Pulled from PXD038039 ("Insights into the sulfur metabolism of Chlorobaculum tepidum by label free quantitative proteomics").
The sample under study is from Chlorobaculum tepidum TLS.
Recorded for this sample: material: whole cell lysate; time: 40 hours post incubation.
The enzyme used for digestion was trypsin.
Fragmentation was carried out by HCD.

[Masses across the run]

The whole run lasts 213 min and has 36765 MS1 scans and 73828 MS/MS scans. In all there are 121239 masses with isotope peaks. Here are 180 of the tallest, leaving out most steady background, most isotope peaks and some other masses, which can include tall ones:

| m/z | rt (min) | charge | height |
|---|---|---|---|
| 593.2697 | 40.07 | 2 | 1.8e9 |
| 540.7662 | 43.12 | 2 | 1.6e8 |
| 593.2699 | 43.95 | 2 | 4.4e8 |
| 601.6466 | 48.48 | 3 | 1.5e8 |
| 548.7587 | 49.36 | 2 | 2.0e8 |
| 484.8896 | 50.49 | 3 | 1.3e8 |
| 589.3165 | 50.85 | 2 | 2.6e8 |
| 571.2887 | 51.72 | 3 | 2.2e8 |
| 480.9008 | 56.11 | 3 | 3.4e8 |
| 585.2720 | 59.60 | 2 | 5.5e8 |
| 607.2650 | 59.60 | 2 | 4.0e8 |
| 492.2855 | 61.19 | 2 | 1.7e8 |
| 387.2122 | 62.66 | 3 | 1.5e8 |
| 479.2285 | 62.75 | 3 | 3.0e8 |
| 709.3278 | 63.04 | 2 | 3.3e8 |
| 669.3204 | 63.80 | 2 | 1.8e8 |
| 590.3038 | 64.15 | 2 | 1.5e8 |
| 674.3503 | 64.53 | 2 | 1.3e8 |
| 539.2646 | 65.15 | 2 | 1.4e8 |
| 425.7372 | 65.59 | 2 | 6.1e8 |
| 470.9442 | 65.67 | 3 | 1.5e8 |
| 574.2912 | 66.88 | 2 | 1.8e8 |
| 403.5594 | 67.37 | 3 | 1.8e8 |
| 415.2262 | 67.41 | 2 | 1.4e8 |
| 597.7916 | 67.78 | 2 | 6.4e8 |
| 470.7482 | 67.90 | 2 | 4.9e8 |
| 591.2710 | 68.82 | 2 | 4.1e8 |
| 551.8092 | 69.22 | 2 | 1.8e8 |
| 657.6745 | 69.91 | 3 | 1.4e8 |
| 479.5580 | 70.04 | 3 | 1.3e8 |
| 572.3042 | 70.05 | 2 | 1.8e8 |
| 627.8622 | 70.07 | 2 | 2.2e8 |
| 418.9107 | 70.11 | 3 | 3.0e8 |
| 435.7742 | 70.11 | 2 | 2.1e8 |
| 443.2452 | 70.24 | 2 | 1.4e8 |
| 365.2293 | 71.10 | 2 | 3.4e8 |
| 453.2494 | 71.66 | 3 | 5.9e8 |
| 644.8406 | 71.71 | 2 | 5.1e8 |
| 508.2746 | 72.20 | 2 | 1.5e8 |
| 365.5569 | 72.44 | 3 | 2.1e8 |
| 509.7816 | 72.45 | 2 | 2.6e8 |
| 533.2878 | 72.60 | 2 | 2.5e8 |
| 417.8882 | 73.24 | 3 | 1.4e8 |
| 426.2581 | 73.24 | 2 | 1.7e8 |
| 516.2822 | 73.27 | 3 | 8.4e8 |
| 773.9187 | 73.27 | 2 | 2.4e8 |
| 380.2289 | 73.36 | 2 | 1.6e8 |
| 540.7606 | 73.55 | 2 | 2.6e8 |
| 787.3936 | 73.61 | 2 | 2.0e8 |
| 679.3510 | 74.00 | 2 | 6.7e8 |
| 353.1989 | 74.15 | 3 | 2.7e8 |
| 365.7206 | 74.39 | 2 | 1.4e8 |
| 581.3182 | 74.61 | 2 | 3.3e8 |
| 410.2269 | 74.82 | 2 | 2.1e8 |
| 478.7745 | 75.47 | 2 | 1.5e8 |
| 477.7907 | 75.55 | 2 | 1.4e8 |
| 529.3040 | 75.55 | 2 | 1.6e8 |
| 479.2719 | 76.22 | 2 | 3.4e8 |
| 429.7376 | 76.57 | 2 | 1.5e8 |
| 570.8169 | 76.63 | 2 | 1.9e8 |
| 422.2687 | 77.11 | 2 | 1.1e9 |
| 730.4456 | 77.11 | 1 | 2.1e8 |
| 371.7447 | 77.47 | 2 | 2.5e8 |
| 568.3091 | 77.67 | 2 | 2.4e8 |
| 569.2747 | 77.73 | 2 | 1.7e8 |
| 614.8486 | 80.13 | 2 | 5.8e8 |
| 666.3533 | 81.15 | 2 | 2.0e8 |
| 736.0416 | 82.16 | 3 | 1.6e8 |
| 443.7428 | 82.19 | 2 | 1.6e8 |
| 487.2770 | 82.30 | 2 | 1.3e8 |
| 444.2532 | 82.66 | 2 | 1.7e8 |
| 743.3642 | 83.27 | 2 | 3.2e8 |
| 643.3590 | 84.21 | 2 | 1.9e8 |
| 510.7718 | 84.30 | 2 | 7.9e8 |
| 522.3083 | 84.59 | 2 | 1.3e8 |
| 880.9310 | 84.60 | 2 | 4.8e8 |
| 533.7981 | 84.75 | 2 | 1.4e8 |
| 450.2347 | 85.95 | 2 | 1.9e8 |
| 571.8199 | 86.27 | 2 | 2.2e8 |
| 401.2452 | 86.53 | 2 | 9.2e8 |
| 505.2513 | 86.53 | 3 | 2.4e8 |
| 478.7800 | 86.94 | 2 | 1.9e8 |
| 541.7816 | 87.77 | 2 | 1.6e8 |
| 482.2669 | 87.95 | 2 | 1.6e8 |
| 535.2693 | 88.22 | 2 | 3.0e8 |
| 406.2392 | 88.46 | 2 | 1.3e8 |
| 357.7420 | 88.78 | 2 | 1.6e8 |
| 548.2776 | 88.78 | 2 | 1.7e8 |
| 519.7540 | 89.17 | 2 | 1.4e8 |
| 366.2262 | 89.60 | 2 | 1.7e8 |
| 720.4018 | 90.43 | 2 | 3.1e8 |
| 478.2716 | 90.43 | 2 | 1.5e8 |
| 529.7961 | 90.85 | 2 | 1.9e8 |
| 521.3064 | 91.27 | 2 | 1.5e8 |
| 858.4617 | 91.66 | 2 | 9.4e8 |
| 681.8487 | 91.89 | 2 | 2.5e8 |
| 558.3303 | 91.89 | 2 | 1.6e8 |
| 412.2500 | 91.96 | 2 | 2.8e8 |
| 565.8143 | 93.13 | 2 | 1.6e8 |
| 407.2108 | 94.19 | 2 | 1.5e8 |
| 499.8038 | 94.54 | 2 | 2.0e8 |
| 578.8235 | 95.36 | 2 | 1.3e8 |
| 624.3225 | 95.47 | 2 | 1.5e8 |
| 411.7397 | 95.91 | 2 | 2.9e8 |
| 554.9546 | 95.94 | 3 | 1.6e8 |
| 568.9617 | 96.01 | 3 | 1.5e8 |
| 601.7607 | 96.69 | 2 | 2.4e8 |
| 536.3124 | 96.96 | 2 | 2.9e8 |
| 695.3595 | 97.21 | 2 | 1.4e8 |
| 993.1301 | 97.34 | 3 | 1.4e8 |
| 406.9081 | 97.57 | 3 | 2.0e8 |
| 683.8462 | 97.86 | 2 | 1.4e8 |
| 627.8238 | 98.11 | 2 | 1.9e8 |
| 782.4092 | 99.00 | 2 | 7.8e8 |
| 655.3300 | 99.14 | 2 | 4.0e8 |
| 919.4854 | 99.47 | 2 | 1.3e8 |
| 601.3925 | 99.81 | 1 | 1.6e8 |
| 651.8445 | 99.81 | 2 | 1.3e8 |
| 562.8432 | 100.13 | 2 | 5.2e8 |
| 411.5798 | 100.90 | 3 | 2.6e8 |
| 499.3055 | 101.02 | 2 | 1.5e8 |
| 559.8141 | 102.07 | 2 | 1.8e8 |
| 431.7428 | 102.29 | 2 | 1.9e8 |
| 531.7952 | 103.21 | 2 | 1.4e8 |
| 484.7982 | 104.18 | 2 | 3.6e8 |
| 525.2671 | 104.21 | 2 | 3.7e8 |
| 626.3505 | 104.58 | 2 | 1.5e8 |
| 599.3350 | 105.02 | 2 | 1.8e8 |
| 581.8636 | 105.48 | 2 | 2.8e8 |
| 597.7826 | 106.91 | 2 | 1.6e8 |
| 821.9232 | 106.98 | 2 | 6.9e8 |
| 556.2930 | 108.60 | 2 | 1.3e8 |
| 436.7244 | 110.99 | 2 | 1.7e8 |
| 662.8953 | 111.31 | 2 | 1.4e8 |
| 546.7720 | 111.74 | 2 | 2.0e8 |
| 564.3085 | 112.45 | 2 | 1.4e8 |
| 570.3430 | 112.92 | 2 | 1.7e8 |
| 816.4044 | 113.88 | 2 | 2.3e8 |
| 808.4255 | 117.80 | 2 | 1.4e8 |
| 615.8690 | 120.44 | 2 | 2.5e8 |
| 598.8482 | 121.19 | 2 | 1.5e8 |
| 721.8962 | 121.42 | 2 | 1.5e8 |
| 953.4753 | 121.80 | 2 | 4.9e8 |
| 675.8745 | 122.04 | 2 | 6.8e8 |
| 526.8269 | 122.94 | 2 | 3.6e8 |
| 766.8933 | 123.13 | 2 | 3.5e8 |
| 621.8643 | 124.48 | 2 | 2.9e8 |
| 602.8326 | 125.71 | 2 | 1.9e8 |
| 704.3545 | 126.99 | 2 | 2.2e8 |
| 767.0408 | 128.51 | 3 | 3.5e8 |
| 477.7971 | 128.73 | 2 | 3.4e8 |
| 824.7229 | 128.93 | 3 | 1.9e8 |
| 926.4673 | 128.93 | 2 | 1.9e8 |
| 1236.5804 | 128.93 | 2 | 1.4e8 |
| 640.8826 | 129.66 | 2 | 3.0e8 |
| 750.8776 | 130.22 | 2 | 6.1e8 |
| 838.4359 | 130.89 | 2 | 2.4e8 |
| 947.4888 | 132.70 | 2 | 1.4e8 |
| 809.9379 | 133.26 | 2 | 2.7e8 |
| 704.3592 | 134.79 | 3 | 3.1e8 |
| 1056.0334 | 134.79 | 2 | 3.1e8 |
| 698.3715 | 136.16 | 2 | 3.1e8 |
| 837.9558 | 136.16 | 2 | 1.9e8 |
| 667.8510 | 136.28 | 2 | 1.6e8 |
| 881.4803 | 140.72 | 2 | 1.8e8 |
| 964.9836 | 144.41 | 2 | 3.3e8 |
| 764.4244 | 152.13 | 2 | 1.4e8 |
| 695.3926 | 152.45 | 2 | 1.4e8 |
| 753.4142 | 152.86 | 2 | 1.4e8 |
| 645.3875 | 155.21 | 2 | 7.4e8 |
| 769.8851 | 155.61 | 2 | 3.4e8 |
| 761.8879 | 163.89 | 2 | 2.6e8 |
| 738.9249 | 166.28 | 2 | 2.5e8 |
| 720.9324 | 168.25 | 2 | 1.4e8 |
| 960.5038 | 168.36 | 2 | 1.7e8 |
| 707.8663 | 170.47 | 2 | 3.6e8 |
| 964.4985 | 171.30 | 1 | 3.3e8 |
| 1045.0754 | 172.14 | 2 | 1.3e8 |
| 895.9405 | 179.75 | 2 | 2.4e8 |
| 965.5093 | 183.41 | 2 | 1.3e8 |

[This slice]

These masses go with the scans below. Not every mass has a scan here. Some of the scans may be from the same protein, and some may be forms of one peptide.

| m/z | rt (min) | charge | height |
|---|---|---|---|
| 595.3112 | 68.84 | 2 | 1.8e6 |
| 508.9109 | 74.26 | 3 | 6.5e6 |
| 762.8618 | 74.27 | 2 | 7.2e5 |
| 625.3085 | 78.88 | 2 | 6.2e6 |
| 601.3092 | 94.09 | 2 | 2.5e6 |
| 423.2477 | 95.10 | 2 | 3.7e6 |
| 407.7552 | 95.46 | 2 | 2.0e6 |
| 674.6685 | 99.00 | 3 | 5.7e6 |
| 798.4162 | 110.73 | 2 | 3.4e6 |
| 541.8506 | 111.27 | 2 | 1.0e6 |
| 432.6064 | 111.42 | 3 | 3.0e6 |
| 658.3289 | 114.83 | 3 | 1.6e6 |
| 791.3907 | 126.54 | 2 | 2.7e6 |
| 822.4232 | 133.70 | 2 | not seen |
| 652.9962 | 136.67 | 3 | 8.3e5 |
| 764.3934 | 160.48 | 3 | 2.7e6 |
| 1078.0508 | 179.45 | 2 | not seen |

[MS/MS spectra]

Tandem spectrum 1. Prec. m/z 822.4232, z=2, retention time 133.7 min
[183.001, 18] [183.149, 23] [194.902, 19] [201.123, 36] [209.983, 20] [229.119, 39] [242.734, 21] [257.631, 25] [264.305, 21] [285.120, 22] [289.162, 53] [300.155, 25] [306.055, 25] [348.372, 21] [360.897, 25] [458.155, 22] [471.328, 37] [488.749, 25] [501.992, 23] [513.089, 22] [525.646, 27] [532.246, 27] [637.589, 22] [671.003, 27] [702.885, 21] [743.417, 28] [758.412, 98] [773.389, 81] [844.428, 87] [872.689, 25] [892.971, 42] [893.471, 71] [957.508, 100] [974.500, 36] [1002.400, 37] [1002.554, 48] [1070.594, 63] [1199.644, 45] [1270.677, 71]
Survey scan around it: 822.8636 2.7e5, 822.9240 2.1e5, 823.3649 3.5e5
Fragment matches:
- y9, 957.508
- y8, 844.428
- y7, 773.389
- y12, 1270.677
- y10, 1070.594
- y2, 289.162
- y11, 1199.644
- y4, 532.246
- b4-18, 285.120
Sequence: GSASAAEILAGALQDNR (99%)
Protein: Carboxyl-terminal protease (ctpA-1, Q8KD83)

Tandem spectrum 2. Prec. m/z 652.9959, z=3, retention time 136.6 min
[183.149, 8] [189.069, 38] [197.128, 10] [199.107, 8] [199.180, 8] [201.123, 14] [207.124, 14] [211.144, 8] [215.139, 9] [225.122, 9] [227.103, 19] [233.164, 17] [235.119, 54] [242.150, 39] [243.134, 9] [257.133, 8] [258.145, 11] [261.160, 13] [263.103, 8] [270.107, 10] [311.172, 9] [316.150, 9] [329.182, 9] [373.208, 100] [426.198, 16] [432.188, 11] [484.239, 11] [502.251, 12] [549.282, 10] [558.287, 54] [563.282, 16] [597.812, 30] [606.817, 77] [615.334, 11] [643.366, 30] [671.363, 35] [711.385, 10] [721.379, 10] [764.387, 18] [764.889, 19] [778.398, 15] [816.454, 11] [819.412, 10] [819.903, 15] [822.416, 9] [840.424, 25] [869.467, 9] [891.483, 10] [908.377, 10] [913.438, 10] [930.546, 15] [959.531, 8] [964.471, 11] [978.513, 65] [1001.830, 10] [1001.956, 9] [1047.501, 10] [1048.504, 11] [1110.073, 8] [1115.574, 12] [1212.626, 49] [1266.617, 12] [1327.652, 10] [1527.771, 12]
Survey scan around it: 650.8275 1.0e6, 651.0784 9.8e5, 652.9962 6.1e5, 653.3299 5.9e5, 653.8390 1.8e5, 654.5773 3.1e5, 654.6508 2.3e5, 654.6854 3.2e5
Fragment matches:
- y3, 373.208
- y10^2+, 606.817
- y8, 978.513
- y9^2+, 558.287
- int PH, 235.119
- y10, 1212.626
- int LQ, 242.150
- b2, 189.069
- y10-18^2+, 597.812
- y13^2+ M+1, 764.889
- int EP, 227.103
- y13^2+, 764.387
- y14-17^2+, 819.903
- y6, 778.398
- int SL, 201.123
- int PH-28, 207.124
- y9, 1115.574
- y13, 1527.771
- y4, 502.251
- y4-18, 484.239
- y5, 615.334
- y2-18, 258.145
- y11, 1327.652
- int PHSIYL, 711.385
- y9-18^2+, 549.282
- y7, 891.483
- y14-18^2+, 819.412
- int SLD, 316.150
- int LE, 243.134
- int LE-28, 215.139
- int LQS, 329.182
- int LQS-18, 311.172
- int LE-18, 225.122
- int EP-28, 199.107
Sequence: GMLQSLDPHSIYLEPEK (99%)
Protein: Carboxyl-terminal protease (ctpA-1, Q8KD83)

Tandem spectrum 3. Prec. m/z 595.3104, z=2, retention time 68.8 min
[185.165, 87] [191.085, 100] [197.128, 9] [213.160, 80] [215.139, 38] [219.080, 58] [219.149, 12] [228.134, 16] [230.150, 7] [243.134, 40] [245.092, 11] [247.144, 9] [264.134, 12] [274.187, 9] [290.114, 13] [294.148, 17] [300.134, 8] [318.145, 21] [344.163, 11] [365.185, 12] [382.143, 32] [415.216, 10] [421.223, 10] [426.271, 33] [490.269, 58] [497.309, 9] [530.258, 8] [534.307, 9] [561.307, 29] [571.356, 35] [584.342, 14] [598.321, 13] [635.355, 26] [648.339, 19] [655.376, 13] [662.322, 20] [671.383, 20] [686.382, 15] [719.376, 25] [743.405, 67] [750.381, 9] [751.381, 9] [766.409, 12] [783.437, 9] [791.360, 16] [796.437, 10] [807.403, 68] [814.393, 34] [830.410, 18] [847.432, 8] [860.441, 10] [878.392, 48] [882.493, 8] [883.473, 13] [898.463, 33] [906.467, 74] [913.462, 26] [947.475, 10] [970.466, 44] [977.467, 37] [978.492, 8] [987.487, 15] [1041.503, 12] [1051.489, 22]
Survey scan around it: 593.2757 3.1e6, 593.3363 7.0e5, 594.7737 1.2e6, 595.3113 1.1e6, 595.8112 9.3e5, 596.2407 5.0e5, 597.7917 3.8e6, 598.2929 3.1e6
Fragment matches:
- a2, 185.165
- b2, 213.160
- y4, 490.269
- y8, 878.392
- y9, 977.467
- y8-64, 814.393
- y4-64, 426.271
- y9-64, 913.462
- y6, 662.322
- y2, 294.148
- y7, 791.360
- y6-64, 598.321
- int PVM(ox), 344.163
- y2-64, 230.150
Sequence: VLVSEGDPVM(ox)K (99%)
Protein: Carboxyl-terminal protease (ctpA-1, Q8KD83)
Likely co-fragmented peptide: M(ox)AYGDTIM(ox)VR/2 at m/z 594.77, with b2 219.080, y2 274.187, b3 382.143, y3 421.223, y4 534.307, y5 635.355, y6 750.381, y7 807.403, y8 970.466, y9 1041.503

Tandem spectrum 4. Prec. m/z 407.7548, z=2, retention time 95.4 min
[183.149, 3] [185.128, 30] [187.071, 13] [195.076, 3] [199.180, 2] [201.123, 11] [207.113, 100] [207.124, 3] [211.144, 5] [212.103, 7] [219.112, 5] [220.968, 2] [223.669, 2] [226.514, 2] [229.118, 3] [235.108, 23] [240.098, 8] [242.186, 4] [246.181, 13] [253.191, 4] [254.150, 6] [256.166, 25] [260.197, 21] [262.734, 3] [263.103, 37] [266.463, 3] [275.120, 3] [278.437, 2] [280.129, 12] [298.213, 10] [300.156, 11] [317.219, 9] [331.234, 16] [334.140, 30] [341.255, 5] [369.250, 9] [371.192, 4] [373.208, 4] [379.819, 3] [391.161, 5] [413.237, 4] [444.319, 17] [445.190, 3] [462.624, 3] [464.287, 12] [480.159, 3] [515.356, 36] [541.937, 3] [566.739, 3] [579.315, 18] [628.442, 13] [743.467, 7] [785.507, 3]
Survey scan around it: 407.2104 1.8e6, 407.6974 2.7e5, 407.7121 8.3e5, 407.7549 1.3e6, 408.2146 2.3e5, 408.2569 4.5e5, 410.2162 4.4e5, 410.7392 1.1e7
Fragment matches:
- y5, 515.356
- int ALA, 256.166
- y2, 260.197
- y4, 444.319
- y3, 331.234
- y6, 628.442
- b2, 187.071
- b3, 300.156
- int IAL, 298.213
- int IALA, 369.250
- y7, 743.467
- y2-18, 242.186
- b4, 371.192
- int DIAL, 413.237
Sequence: ADIALALK (99%)
Protein: Carboxyl-terminal protease (ctpA-1, Q8KD83)

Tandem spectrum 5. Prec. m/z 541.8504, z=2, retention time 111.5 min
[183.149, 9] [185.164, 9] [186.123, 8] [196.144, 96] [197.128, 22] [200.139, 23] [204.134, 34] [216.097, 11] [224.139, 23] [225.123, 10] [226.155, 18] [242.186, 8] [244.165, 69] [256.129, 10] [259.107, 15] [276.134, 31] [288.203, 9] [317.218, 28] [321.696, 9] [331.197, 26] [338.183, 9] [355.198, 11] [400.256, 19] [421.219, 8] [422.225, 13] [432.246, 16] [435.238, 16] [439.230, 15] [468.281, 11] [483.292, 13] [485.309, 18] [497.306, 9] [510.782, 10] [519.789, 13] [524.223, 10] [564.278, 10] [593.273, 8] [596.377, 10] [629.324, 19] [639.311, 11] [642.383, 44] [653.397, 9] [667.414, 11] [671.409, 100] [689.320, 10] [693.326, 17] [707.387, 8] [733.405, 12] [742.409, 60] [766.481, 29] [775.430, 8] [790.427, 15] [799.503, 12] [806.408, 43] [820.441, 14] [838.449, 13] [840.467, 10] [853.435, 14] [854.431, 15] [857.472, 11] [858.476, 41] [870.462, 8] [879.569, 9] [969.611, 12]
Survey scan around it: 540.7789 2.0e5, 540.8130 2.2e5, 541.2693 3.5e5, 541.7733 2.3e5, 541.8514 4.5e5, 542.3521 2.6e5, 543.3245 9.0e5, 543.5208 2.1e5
Fragment matches:
- y7, 671.409
- y5^2+, 244.165
- y2, 204.134
- b8, 766.481
- y3, 317.218
- y8^2+, 400.256
- y10^2+, 485.309
- y10, 969.611
- y8, 799.503
- int PSAVL, 468.281
- b7, 667.414
- int PSAV, 355.198
- b6, 596.377
- int PSA, 256.129
- b9, 879.569
- y7-18, 653.397
- y2-18, 186.123
Sequence: IGIKPSAVLGK (99%)
Protein: Carboxyl-terminal protease (ctpA-1, Q8KD83)

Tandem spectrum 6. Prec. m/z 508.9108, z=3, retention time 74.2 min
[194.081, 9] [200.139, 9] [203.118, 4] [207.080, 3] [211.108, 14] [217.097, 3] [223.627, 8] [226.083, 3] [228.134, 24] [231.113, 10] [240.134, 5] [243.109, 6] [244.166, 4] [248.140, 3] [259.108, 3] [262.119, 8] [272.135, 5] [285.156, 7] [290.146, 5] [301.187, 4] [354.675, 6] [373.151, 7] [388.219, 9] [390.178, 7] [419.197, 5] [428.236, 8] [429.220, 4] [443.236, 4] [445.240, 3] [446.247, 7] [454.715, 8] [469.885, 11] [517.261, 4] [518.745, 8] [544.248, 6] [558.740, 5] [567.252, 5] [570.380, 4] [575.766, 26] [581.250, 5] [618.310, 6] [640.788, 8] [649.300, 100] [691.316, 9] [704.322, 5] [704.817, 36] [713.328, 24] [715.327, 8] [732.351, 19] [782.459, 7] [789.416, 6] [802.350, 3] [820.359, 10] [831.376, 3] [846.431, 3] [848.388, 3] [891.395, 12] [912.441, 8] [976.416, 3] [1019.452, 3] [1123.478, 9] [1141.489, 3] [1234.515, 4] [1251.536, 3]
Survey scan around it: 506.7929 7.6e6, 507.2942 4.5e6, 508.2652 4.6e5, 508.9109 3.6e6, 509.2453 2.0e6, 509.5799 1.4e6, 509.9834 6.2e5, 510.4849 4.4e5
Fragment matches:
- y10^2+, 649.300
- y11-17^2+, 704.817
- y9^2+, 575.766
- b2, 228.134
- y11^2+, 713.328
- b2-17, 211.108
- y7-17, 891.395
- y6-17, 820.359
- a2, 200.139
- y5-17, 691.316
- y7^2+, 454.715
- y10-17^2+, 640.788
- y3^2+, 223.627
- y3-18, 428.236
- int FN, 262.119
- y8^2+, 518.745
- int QFN, 390.178
- y3, 446.247
- y5^2+, 354.675
- int NQ, 243.109
- y4-17, 544.248
- y9-17^2+, 567.252
- y11-18^2+, 704.322
- y2, 290.146
- y6^2+, 419.197
- y2-18, 272.135
- y3-17, 429.220
- y8-17, 1019.452
Sequence: VQFNQAEFDRDR (99%)
Protein: Carboxyl-terminal protease (ctpA-1, Q8KD83)

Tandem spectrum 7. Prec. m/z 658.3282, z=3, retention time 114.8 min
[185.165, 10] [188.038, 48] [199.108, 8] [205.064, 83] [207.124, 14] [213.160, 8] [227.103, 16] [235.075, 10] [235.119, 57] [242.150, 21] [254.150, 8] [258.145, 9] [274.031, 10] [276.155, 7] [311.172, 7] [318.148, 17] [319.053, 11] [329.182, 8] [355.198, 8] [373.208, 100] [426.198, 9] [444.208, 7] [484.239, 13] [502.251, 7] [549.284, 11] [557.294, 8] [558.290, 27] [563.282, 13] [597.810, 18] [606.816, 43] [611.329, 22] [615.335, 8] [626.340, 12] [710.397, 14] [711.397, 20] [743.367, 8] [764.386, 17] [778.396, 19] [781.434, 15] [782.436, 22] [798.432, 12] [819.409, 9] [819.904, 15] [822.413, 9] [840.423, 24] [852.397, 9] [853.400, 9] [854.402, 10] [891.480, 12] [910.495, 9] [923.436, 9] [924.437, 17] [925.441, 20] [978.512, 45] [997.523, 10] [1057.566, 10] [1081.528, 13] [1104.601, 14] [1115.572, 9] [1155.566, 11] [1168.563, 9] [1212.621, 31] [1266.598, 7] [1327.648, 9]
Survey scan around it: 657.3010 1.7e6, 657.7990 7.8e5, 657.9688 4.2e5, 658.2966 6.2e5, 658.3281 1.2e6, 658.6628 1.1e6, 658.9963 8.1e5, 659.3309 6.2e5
Against scan 2, this peptide measures about 16.00 Da heavier. Shared peaks include that scan's y7, y8, y9, y9^2+, y10, y10^2+, y11 and y13^2+. Moved by the same mass: that scan's b2 to 205.064.
Fragment matches:
- y3, 373.208
- b2, 205.064
- int PH, 235.119
- y8, 978.512
- y10^2+, 606.816
- y10, 1212.621
- y9^2+, 558.290
- int LQ, 242.150
- y6, 778.396
- y10-18^2+, 597.810
- b3, 318.148
- y13^2+, 764.386
- int EP, 227.103
- y14-17^2+, 819.904
- int PH-28, 207.124
- y4-18, 484.239
- y7, 891.480
- y9-18^2+, 549.284
- y14-18^2+, 819.409
- y9, 1115.572
- y2-18, 258.145
- y11, 1327.648
- int EP-28, 199.108
- y5, 615.335
- y3-18, 355.198
- b3-64, 254.150
- int LQS, 329.182
- int QSLD, 444.208
- y2, 276.155
- y4, 502.251
- int LQS-18, 311.172
Sequence: GM(ox)LQSLDPHSIYLEPEK (99%)
Protein: Carboxyl-terminal protease (ctpA-1, Q8KD83)

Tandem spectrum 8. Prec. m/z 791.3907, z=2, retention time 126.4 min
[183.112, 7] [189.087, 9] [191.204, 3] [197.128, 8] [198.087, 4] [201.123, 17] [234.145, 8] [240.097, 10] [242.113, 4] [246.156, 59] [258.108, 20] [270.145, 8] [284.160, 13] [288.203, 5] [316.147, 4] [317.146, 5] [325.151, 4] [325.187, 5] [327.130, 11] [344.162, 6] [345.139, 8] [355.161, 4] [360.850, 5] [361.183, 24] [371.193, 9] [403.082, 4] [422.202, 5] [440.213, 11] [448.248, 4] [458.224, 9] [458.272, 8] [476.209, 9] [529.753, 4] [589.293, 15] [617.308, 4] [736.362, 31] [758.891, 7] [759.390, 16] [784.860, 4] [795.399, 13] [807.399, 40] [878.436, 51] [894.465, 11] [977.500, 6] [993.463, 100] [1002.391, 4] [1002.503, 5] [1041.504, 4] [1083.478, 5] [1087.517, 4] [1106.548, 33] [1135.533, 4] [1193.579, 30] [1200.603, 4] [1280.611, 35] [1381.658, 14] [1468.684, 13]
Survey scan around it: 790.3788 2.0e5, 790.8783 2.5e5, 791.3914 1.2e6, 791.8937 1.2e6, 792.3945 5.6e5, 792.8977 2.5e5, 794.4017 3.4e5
Fragment matches:
- y9, 993.463
- y2, 246.156
- y8, 878.436
- y7, 807.399
- y12, 1280.611
- y10, 1106.548
- y6, 736.362
- y11, 1193.579
- y3, 361.183
- int DAA, 258.108
- b2, 201.123
- y5, 589.293
- y13, 1381.658
- b3-18, 284.160
- y14, 1468.684
- y4, 476.209
- b4-18, 371.193
- b5-18, 458.224
- int ST, 189.087
- b2-18, 183.112
- int SID, 316.147
Sequence: ISTSSIDAAFLDDAR (99%)
Protein: Carboxyl-terminal protease (ctpA-1, Q8KD83)
Likely co-fragmented peptide: LYGYNNLEPAPVM(ox)VSSYPVSR/3 at m/z 791.39, with y4 458.272, y7 795.399, y8 894.465, y9 1041.504, b10 1135.533

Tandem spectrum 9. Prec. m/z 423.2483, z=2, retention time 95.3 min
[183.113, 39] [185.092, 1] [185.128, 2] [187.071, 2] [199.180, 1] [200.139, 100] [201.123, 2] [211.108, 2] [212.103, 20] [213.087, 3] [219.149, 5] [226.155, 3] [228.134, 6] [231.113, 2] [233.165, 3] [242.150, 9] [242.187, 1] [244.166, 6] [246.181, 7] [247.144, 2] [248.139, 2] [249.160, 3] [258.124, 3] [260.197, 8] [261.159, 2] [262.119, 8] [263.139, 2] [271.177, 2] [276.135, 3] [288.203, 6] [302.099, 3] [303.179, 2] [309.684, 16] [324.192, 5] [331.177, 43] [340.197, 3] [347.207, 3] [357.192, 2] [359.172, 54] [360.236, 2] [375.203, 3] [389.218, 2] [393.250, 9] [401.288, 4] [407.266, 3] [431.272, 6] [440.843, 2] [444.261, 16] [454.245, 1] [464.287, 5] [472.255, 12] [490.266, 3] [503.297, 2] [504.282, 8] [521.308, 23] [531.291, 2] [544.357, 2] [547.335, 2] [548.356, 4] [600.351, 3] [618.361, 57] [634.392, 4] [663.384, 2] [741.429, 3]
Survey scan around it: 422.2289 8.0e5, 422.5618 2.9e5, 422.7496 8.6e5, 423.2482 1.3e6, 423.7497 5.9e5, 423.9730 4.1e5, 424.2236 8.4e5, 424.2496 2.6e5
Fragment matches:
- a2, 200.139
- y6, 618.361
- int PGGF, 359.172
- y5, 521.308
- int PGG, 212.103
- y6^2+, 309.684
- int PGGFI, 472.255
- y2, 260.197
- y5-17, 504.282
- int GGF, 262.119
- b2, 228.134
- y4, 464.287
- y3, 407.266
- int GGFI, 375.203
- y5^2+, 261.159
- b2-17, 211.108
- y2-18, 242.187
Sequence: NLPGGFIK (99%)
Protein: Carboxyl-terminal protease (ctpA-1, Q8KD83)

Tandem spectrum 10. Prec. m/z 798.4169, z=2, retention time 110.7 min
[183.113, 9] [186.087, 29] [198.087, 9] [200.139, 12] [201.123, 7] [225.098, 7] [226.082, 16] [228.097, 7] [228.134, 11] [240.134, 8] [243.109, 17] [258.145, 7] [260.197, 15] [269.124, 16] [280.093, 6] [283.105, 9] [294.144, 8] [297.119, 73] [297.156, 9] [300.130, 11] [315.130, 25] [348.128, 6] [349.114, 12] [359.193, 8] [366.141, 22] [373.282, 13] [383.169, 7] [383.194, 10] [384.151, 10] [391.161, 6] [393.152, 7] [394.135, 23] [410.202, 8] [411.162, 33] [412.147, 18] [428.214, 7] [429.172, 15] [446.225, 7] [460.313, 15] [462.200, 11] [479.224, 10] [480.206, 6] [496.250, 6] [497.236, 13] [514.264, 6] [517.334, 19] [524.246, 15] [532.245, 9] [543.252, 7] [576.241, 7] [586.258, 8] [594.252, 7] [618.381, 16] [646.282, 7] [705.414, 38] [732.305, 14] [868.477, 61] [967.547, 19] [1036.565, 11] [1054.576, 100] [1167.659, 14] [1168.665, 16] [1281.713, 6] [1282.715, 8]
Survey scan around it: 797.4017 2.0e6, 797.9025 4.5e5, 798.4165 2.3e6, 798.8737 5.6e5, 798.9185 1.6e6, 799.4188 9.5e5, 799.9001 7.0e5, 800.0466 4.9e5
Fragment matches:
- y10, 1054.576
- b3-18, 297.119
- y8, 868.477
- y7, 705.414
- b4-18, 411.162
- int GQ, 186.087
- b3, 315.130
- y5, 517.334
- y9, 967.547
- b4-17, 412.147
- int QN, 243.109
- y6, 618.381
- y11 M+1, 1168.665
- y4, 460.313
- b5-18, 524.246
- y2, 260.197
- b4, 429.172
- y11, 1167.659
- y3, 373.282
- int NI-28, 200.139
- int NI, 228.134
- int GQN, 300.130
- y10-18, 1036.565
- int IS-18, 183.113
- int TGSL, 359.193
- y12 M+1, 1282.715
- int GSL-18, 240.134
- int GSL, 258.145
- int IS, 201.123
- y12, 1281.713
Sequence: EGQNISVYSTGSLLK (99%)
Protein: Carboxyl-terminal protease (ctpA-1, Q8KD83)

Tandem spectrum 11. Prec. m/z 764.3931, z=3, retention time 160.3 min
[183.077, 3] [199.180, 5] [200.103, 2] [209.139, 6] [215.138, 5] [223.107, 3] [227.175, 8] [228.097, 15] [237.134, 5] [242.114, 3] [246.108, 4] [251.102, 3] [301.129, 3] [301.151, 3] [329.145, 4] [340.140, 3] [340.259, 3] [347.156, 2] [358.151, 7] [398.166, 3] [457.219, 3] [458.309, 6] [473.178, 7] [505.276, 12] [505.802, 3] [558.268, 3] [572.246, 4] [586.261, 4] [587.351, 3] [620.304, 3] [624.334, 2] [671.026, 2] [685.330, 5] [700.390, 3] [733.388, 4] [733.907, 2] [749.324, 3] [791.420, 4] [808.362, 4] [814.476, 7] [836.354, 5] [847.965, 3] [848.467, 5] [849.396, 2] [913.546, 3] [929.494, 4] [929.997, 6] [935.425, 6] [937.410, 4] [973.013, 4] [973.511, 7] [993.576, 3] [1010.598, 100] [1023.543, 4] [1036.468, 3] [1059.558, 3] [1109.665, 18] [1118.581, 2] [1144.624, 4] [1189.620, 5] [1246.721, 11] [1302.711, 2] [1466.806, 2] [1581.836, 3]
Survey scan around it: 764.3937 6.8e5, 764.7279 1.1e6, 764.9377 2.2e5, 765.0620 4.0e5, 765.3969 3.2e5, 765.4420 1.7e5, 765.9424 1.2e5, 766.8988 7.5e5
Fragment matches:
- y9, 1010.598
- y10, 1109.665
- b3-18, 228.097
- y11, 1246.721
- int DGYH, 473.178
- y17^2+ M+1, 973.511
- y7, 814.476
- int GYH, 358.151
- int HV-28, 209.139
- y4, 458.309
- y16^2+ M+1, 929.997
- int HV, 237.134
- y15^2+ M+1, 848.467
- y17^2+, 973.013
- y16^2+, 929.494
- y14^2+, 791.420
- y18^2+, 1023.543
- b3, 246.108
- b4-18, 329.145
- int SY-28, 223.107
- int GYHV, 457.219
- y9^2+, 505.802
- y15^2+, 847.965
- y8, 913.546
- y14, 1581.836
- y9-17, 993.576
- y5, 587.351
- int SY, 251.102
- int YH, 301.129
- y13, 1466.806
- b4, 347.156
- int PVNLEA, 624.334
- y13^2+, 733.907
Sequence: SSATSYLDGYHVPVNLEALVR (99%)
Protein: Carboxyl-terminal protease (ctpA-1, Q8KD83)

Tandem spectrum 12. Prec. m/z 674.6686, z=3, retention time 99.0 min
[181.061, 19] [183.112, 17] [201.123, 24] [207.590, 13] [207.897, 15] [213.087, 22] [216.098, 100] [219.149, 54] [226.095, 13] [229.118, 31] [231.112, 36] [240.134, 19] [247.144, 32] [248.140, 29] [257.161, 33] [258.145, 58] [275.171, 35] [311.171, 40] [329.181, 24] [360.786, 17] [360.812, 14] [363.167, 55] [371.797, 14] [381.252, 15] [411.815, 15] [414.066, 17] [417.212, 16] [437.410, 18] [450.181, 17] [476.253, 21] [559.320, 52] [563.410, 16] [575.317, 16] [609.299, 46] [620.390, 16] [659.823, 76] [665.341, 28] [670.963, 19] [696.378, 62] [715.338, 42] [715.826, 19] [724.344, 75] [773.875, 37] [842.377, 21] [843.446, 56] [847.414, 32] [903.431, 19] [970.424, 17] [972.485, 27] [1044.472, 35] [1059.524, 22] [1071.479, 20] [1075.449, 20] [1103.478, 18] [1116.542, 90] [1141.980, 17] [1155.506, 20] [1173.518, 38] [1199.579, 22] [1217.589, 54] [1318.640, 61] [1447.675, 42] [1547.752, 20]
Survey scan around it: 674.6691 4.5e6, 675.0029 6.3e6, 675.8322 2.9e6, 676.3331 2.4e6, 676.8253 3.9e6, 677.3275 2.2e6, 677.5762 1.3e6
Fragment matches:
- int SQ, 216.098
- y10, 1116.542
- y12^2+, 659.823
- y13^2+, 724.344
- y6, 696.378
- y12, 1318.640
- y2-17, 258.145
- y7, 843.446
- int SQF, 363.167
- int FV-28, 219.149
- y11, 1217.589
- y5, 559.320
- y11^2+, 609.299
- y13-18^2+, 715.338
- y13, 1447.675
- b3-18, 311.171
- y14^2+, 773.875
- y2, 275.171
- y2-18, 257.161
- y15^2+, 847.414
- int FV, 247.144
- int VE, 229.118
- y8, 972.485
- b2, 201.123
- b3, 329.181
- y9, 1059.524
- y11-18, 1199.579
- b4, 476.253
- y13-17^2+, 715.826
- b2-18, 183.112
- b5, 575.317
Sequence: ISQFVETTGSEFHNAVQK (99%)
Protein: Carboxyl-terminal protease (ctpA-1, Q8KD83)

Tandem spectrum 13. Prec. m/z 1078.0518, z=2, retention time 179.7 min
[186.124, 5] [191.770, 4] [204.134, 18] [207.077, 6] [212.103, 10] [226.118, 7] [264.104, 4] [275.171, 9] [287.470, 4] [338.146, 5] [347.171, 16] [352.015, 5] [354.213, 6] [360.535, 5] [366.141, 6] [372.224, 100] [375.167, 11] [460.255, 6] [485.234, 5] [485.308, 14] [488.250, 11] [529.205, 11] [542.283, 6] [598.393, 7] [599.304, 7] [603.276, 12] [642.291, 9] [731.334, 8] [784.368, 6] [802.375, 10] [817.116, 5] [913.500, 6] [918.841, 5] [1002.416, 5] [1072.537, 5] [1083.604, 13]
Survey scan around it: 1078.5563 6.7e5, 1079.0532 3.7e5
Fragment matches:
- y4, 372.224
- y2, 204.134
- y5, 485.308
- y11, 1083.604
- int PGGYLD, 603.276
- int PGGYL, 488.250
- int PGGY, 375.167
- b6-17, 529.205
- int NP, 212.103
- b7-17, 642.291
- y3, 275.171
- int PAG, 226.118
- y6, 598.393
- y4-18, 354.213
- b5-17, 366.141
- y9, 913.500
- y2-18, 186.124
Sequence: GNPGGYLDQAVAVADELLPAGK (90%)
Protein: Carboxyl-terminal protease (ctpA-1, Q8KD83)

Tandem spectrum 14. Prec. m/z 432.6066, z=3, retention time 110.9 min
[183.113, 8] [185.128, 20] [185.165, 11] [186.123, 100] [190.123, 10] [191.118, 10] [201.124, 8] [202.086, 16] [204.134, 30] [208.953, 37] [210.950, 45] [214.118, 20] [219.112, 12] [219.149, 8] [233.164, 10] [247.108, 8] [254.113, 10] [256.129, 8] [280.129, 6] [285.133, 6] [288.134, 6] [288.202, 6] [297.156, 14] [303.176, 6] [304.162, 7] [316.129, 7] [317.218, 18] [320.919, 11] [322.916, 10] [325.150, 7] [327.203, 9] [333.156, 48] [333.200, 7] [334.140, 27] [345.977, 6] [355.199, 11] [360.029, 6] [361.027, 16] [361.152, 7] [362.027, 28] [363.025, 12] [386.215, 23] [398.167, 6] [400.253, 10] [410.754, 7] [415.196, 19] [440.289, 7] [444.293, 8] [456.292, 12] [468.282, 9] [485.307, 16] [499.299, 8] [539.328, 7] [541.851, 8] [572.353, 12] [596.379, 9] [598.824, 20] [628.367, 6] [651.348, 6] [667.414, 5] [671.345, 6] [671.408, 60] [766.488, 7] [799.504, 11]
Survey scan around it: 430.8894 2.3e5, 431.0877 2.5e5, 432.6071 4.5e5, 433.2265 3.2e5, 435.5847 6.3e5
Compared with scan 5, the neutral mass is about 213.11 Da heavier. The peaks in common include that scan's y2, y3, y7, y8, y8^2+ and y10^2+.
Fragment matches:
- a2, 186.123
- y7, 671.408
- y2, 204.134
- b2, 214.118
- y3, 317.218
- y10^2+, 485.307
- y8, 799.504
- int PSAV, 355.199
- y8^2+, 400.253
- b3, 327.203
- int PSAVL, 468.282
- int PSA, 256.129
- y11^2+, 541.851
Sequence: NVIGIKPSAVLGK (99%)
Protein: Carboxyl-terminal protease (ctpA-1, Q8KD83)

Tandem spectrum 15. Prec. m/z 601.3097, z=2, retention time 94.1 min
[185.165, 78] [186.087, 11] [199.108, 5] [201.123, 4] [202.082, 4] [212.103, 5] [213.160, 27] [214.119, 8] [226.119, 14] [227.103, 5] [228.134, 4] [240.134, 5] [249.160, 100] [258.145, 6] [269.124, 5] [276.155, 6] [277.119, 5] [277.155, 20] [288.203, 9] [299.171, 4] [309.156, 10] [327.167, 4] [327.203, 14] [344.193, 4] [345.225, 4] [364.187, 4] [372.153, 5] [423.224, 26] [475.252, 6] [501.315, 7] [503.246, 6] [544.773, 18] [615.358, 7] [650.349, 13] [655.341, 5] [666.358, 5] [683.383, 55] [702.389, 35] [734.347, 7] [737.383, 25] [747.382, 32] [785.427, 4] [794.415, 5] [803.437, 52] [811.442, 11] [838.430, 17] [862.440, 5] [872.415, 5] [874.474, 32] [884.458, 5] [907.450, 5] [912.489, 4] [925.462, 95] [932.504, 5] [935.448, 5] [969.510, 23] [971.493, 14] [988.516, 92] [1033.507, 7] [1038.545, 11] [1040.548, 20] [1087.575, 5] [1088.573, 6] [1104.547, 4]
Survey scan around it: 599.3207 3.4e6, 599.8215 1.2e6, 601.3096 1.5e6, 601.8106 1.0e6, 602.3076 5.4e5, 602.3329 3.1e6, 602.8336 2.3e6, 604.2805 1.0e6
Fragment matches:
- a2, 249.160
- y9, 925.462
- y3, 423.224
- y7, 737.383
- b2, 277.155
- y8, 838.430
- y6, 650.349
- y10, 1038.545
- y2-18, 258.145
- y2, 276.155
- y9-18, 907.450
- int GGI, 228.134
- b3, 364.187
- int SGG, 202.082
Sequence: YLSTSGGIFEK (99%)
Protein: Carboxyl-terminal protease (ctpA-1, Q8KD83)

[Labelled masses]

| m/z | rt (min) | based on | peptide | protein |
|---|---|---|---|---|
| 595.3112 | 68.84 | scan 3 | VLVSEGDPVM(ox)K | ctpA-1 |
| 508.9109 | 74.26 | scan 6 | VQFNQAEFDRDR | ctpA-1 |
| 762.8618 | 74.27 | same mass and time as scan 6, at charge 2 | VQFNQAEFDRDR | ctpA-1 |
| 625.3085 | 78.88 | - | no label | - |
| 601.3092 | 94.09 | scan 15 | YLSTSGGIFEK | ctpA-1 |
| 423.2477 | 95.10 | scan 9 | NLPGGFIK | ctpA-1 |
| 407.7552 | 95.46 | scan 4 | ADIALALK | ctpA-1 |
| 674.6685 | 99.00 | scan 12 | ISQFVETTGSEFHNAVQK | ctpA-1 |
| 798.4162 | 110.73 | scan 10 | EGQNISVYSTGSLLK | ctpA-1 |
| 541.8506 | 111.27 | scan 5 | IGIKPSAVLGK | ctpA-1 |
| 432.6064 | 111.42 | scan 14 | NVIGIKPSAVLGK | ctpA-1 |
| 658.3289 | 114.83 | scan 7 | GM(ox)LQSLDPHSIYLEPEK | ctpA-1 |
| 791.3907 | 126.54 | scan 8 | ISTSSIDAAFLDDAR | ctpA-1 |
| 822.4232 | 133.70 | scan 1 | GSASAAEILAGALQDNR | ctpA-1 |
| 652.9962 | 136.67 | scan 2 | GMLQSLDPHSIYLEPEK | ctpA-1 |
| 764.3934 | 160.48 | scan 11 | SSATSYLDGYHVPVNLEALVR | ctpA-1 |
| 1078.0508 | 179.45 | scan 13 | GNPGGYLDQAVAVADELLPAGK | ctpA-1 |

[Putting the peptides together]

- Scans 1, 2, 3, 4, 5, 6, 7, 8, 9, 10, 11, 12, 13, 14 and 15: 14 peptides of Carboxyl-terminal protease (ctpA-1, Q8KD83). These scans cover residues 59-75, 130-142, 173-187, 193-210, 225-246, 263-273, 283-299, 363-370, 379-393, 454-474, 482-501 and 517-527 of its 538 residues.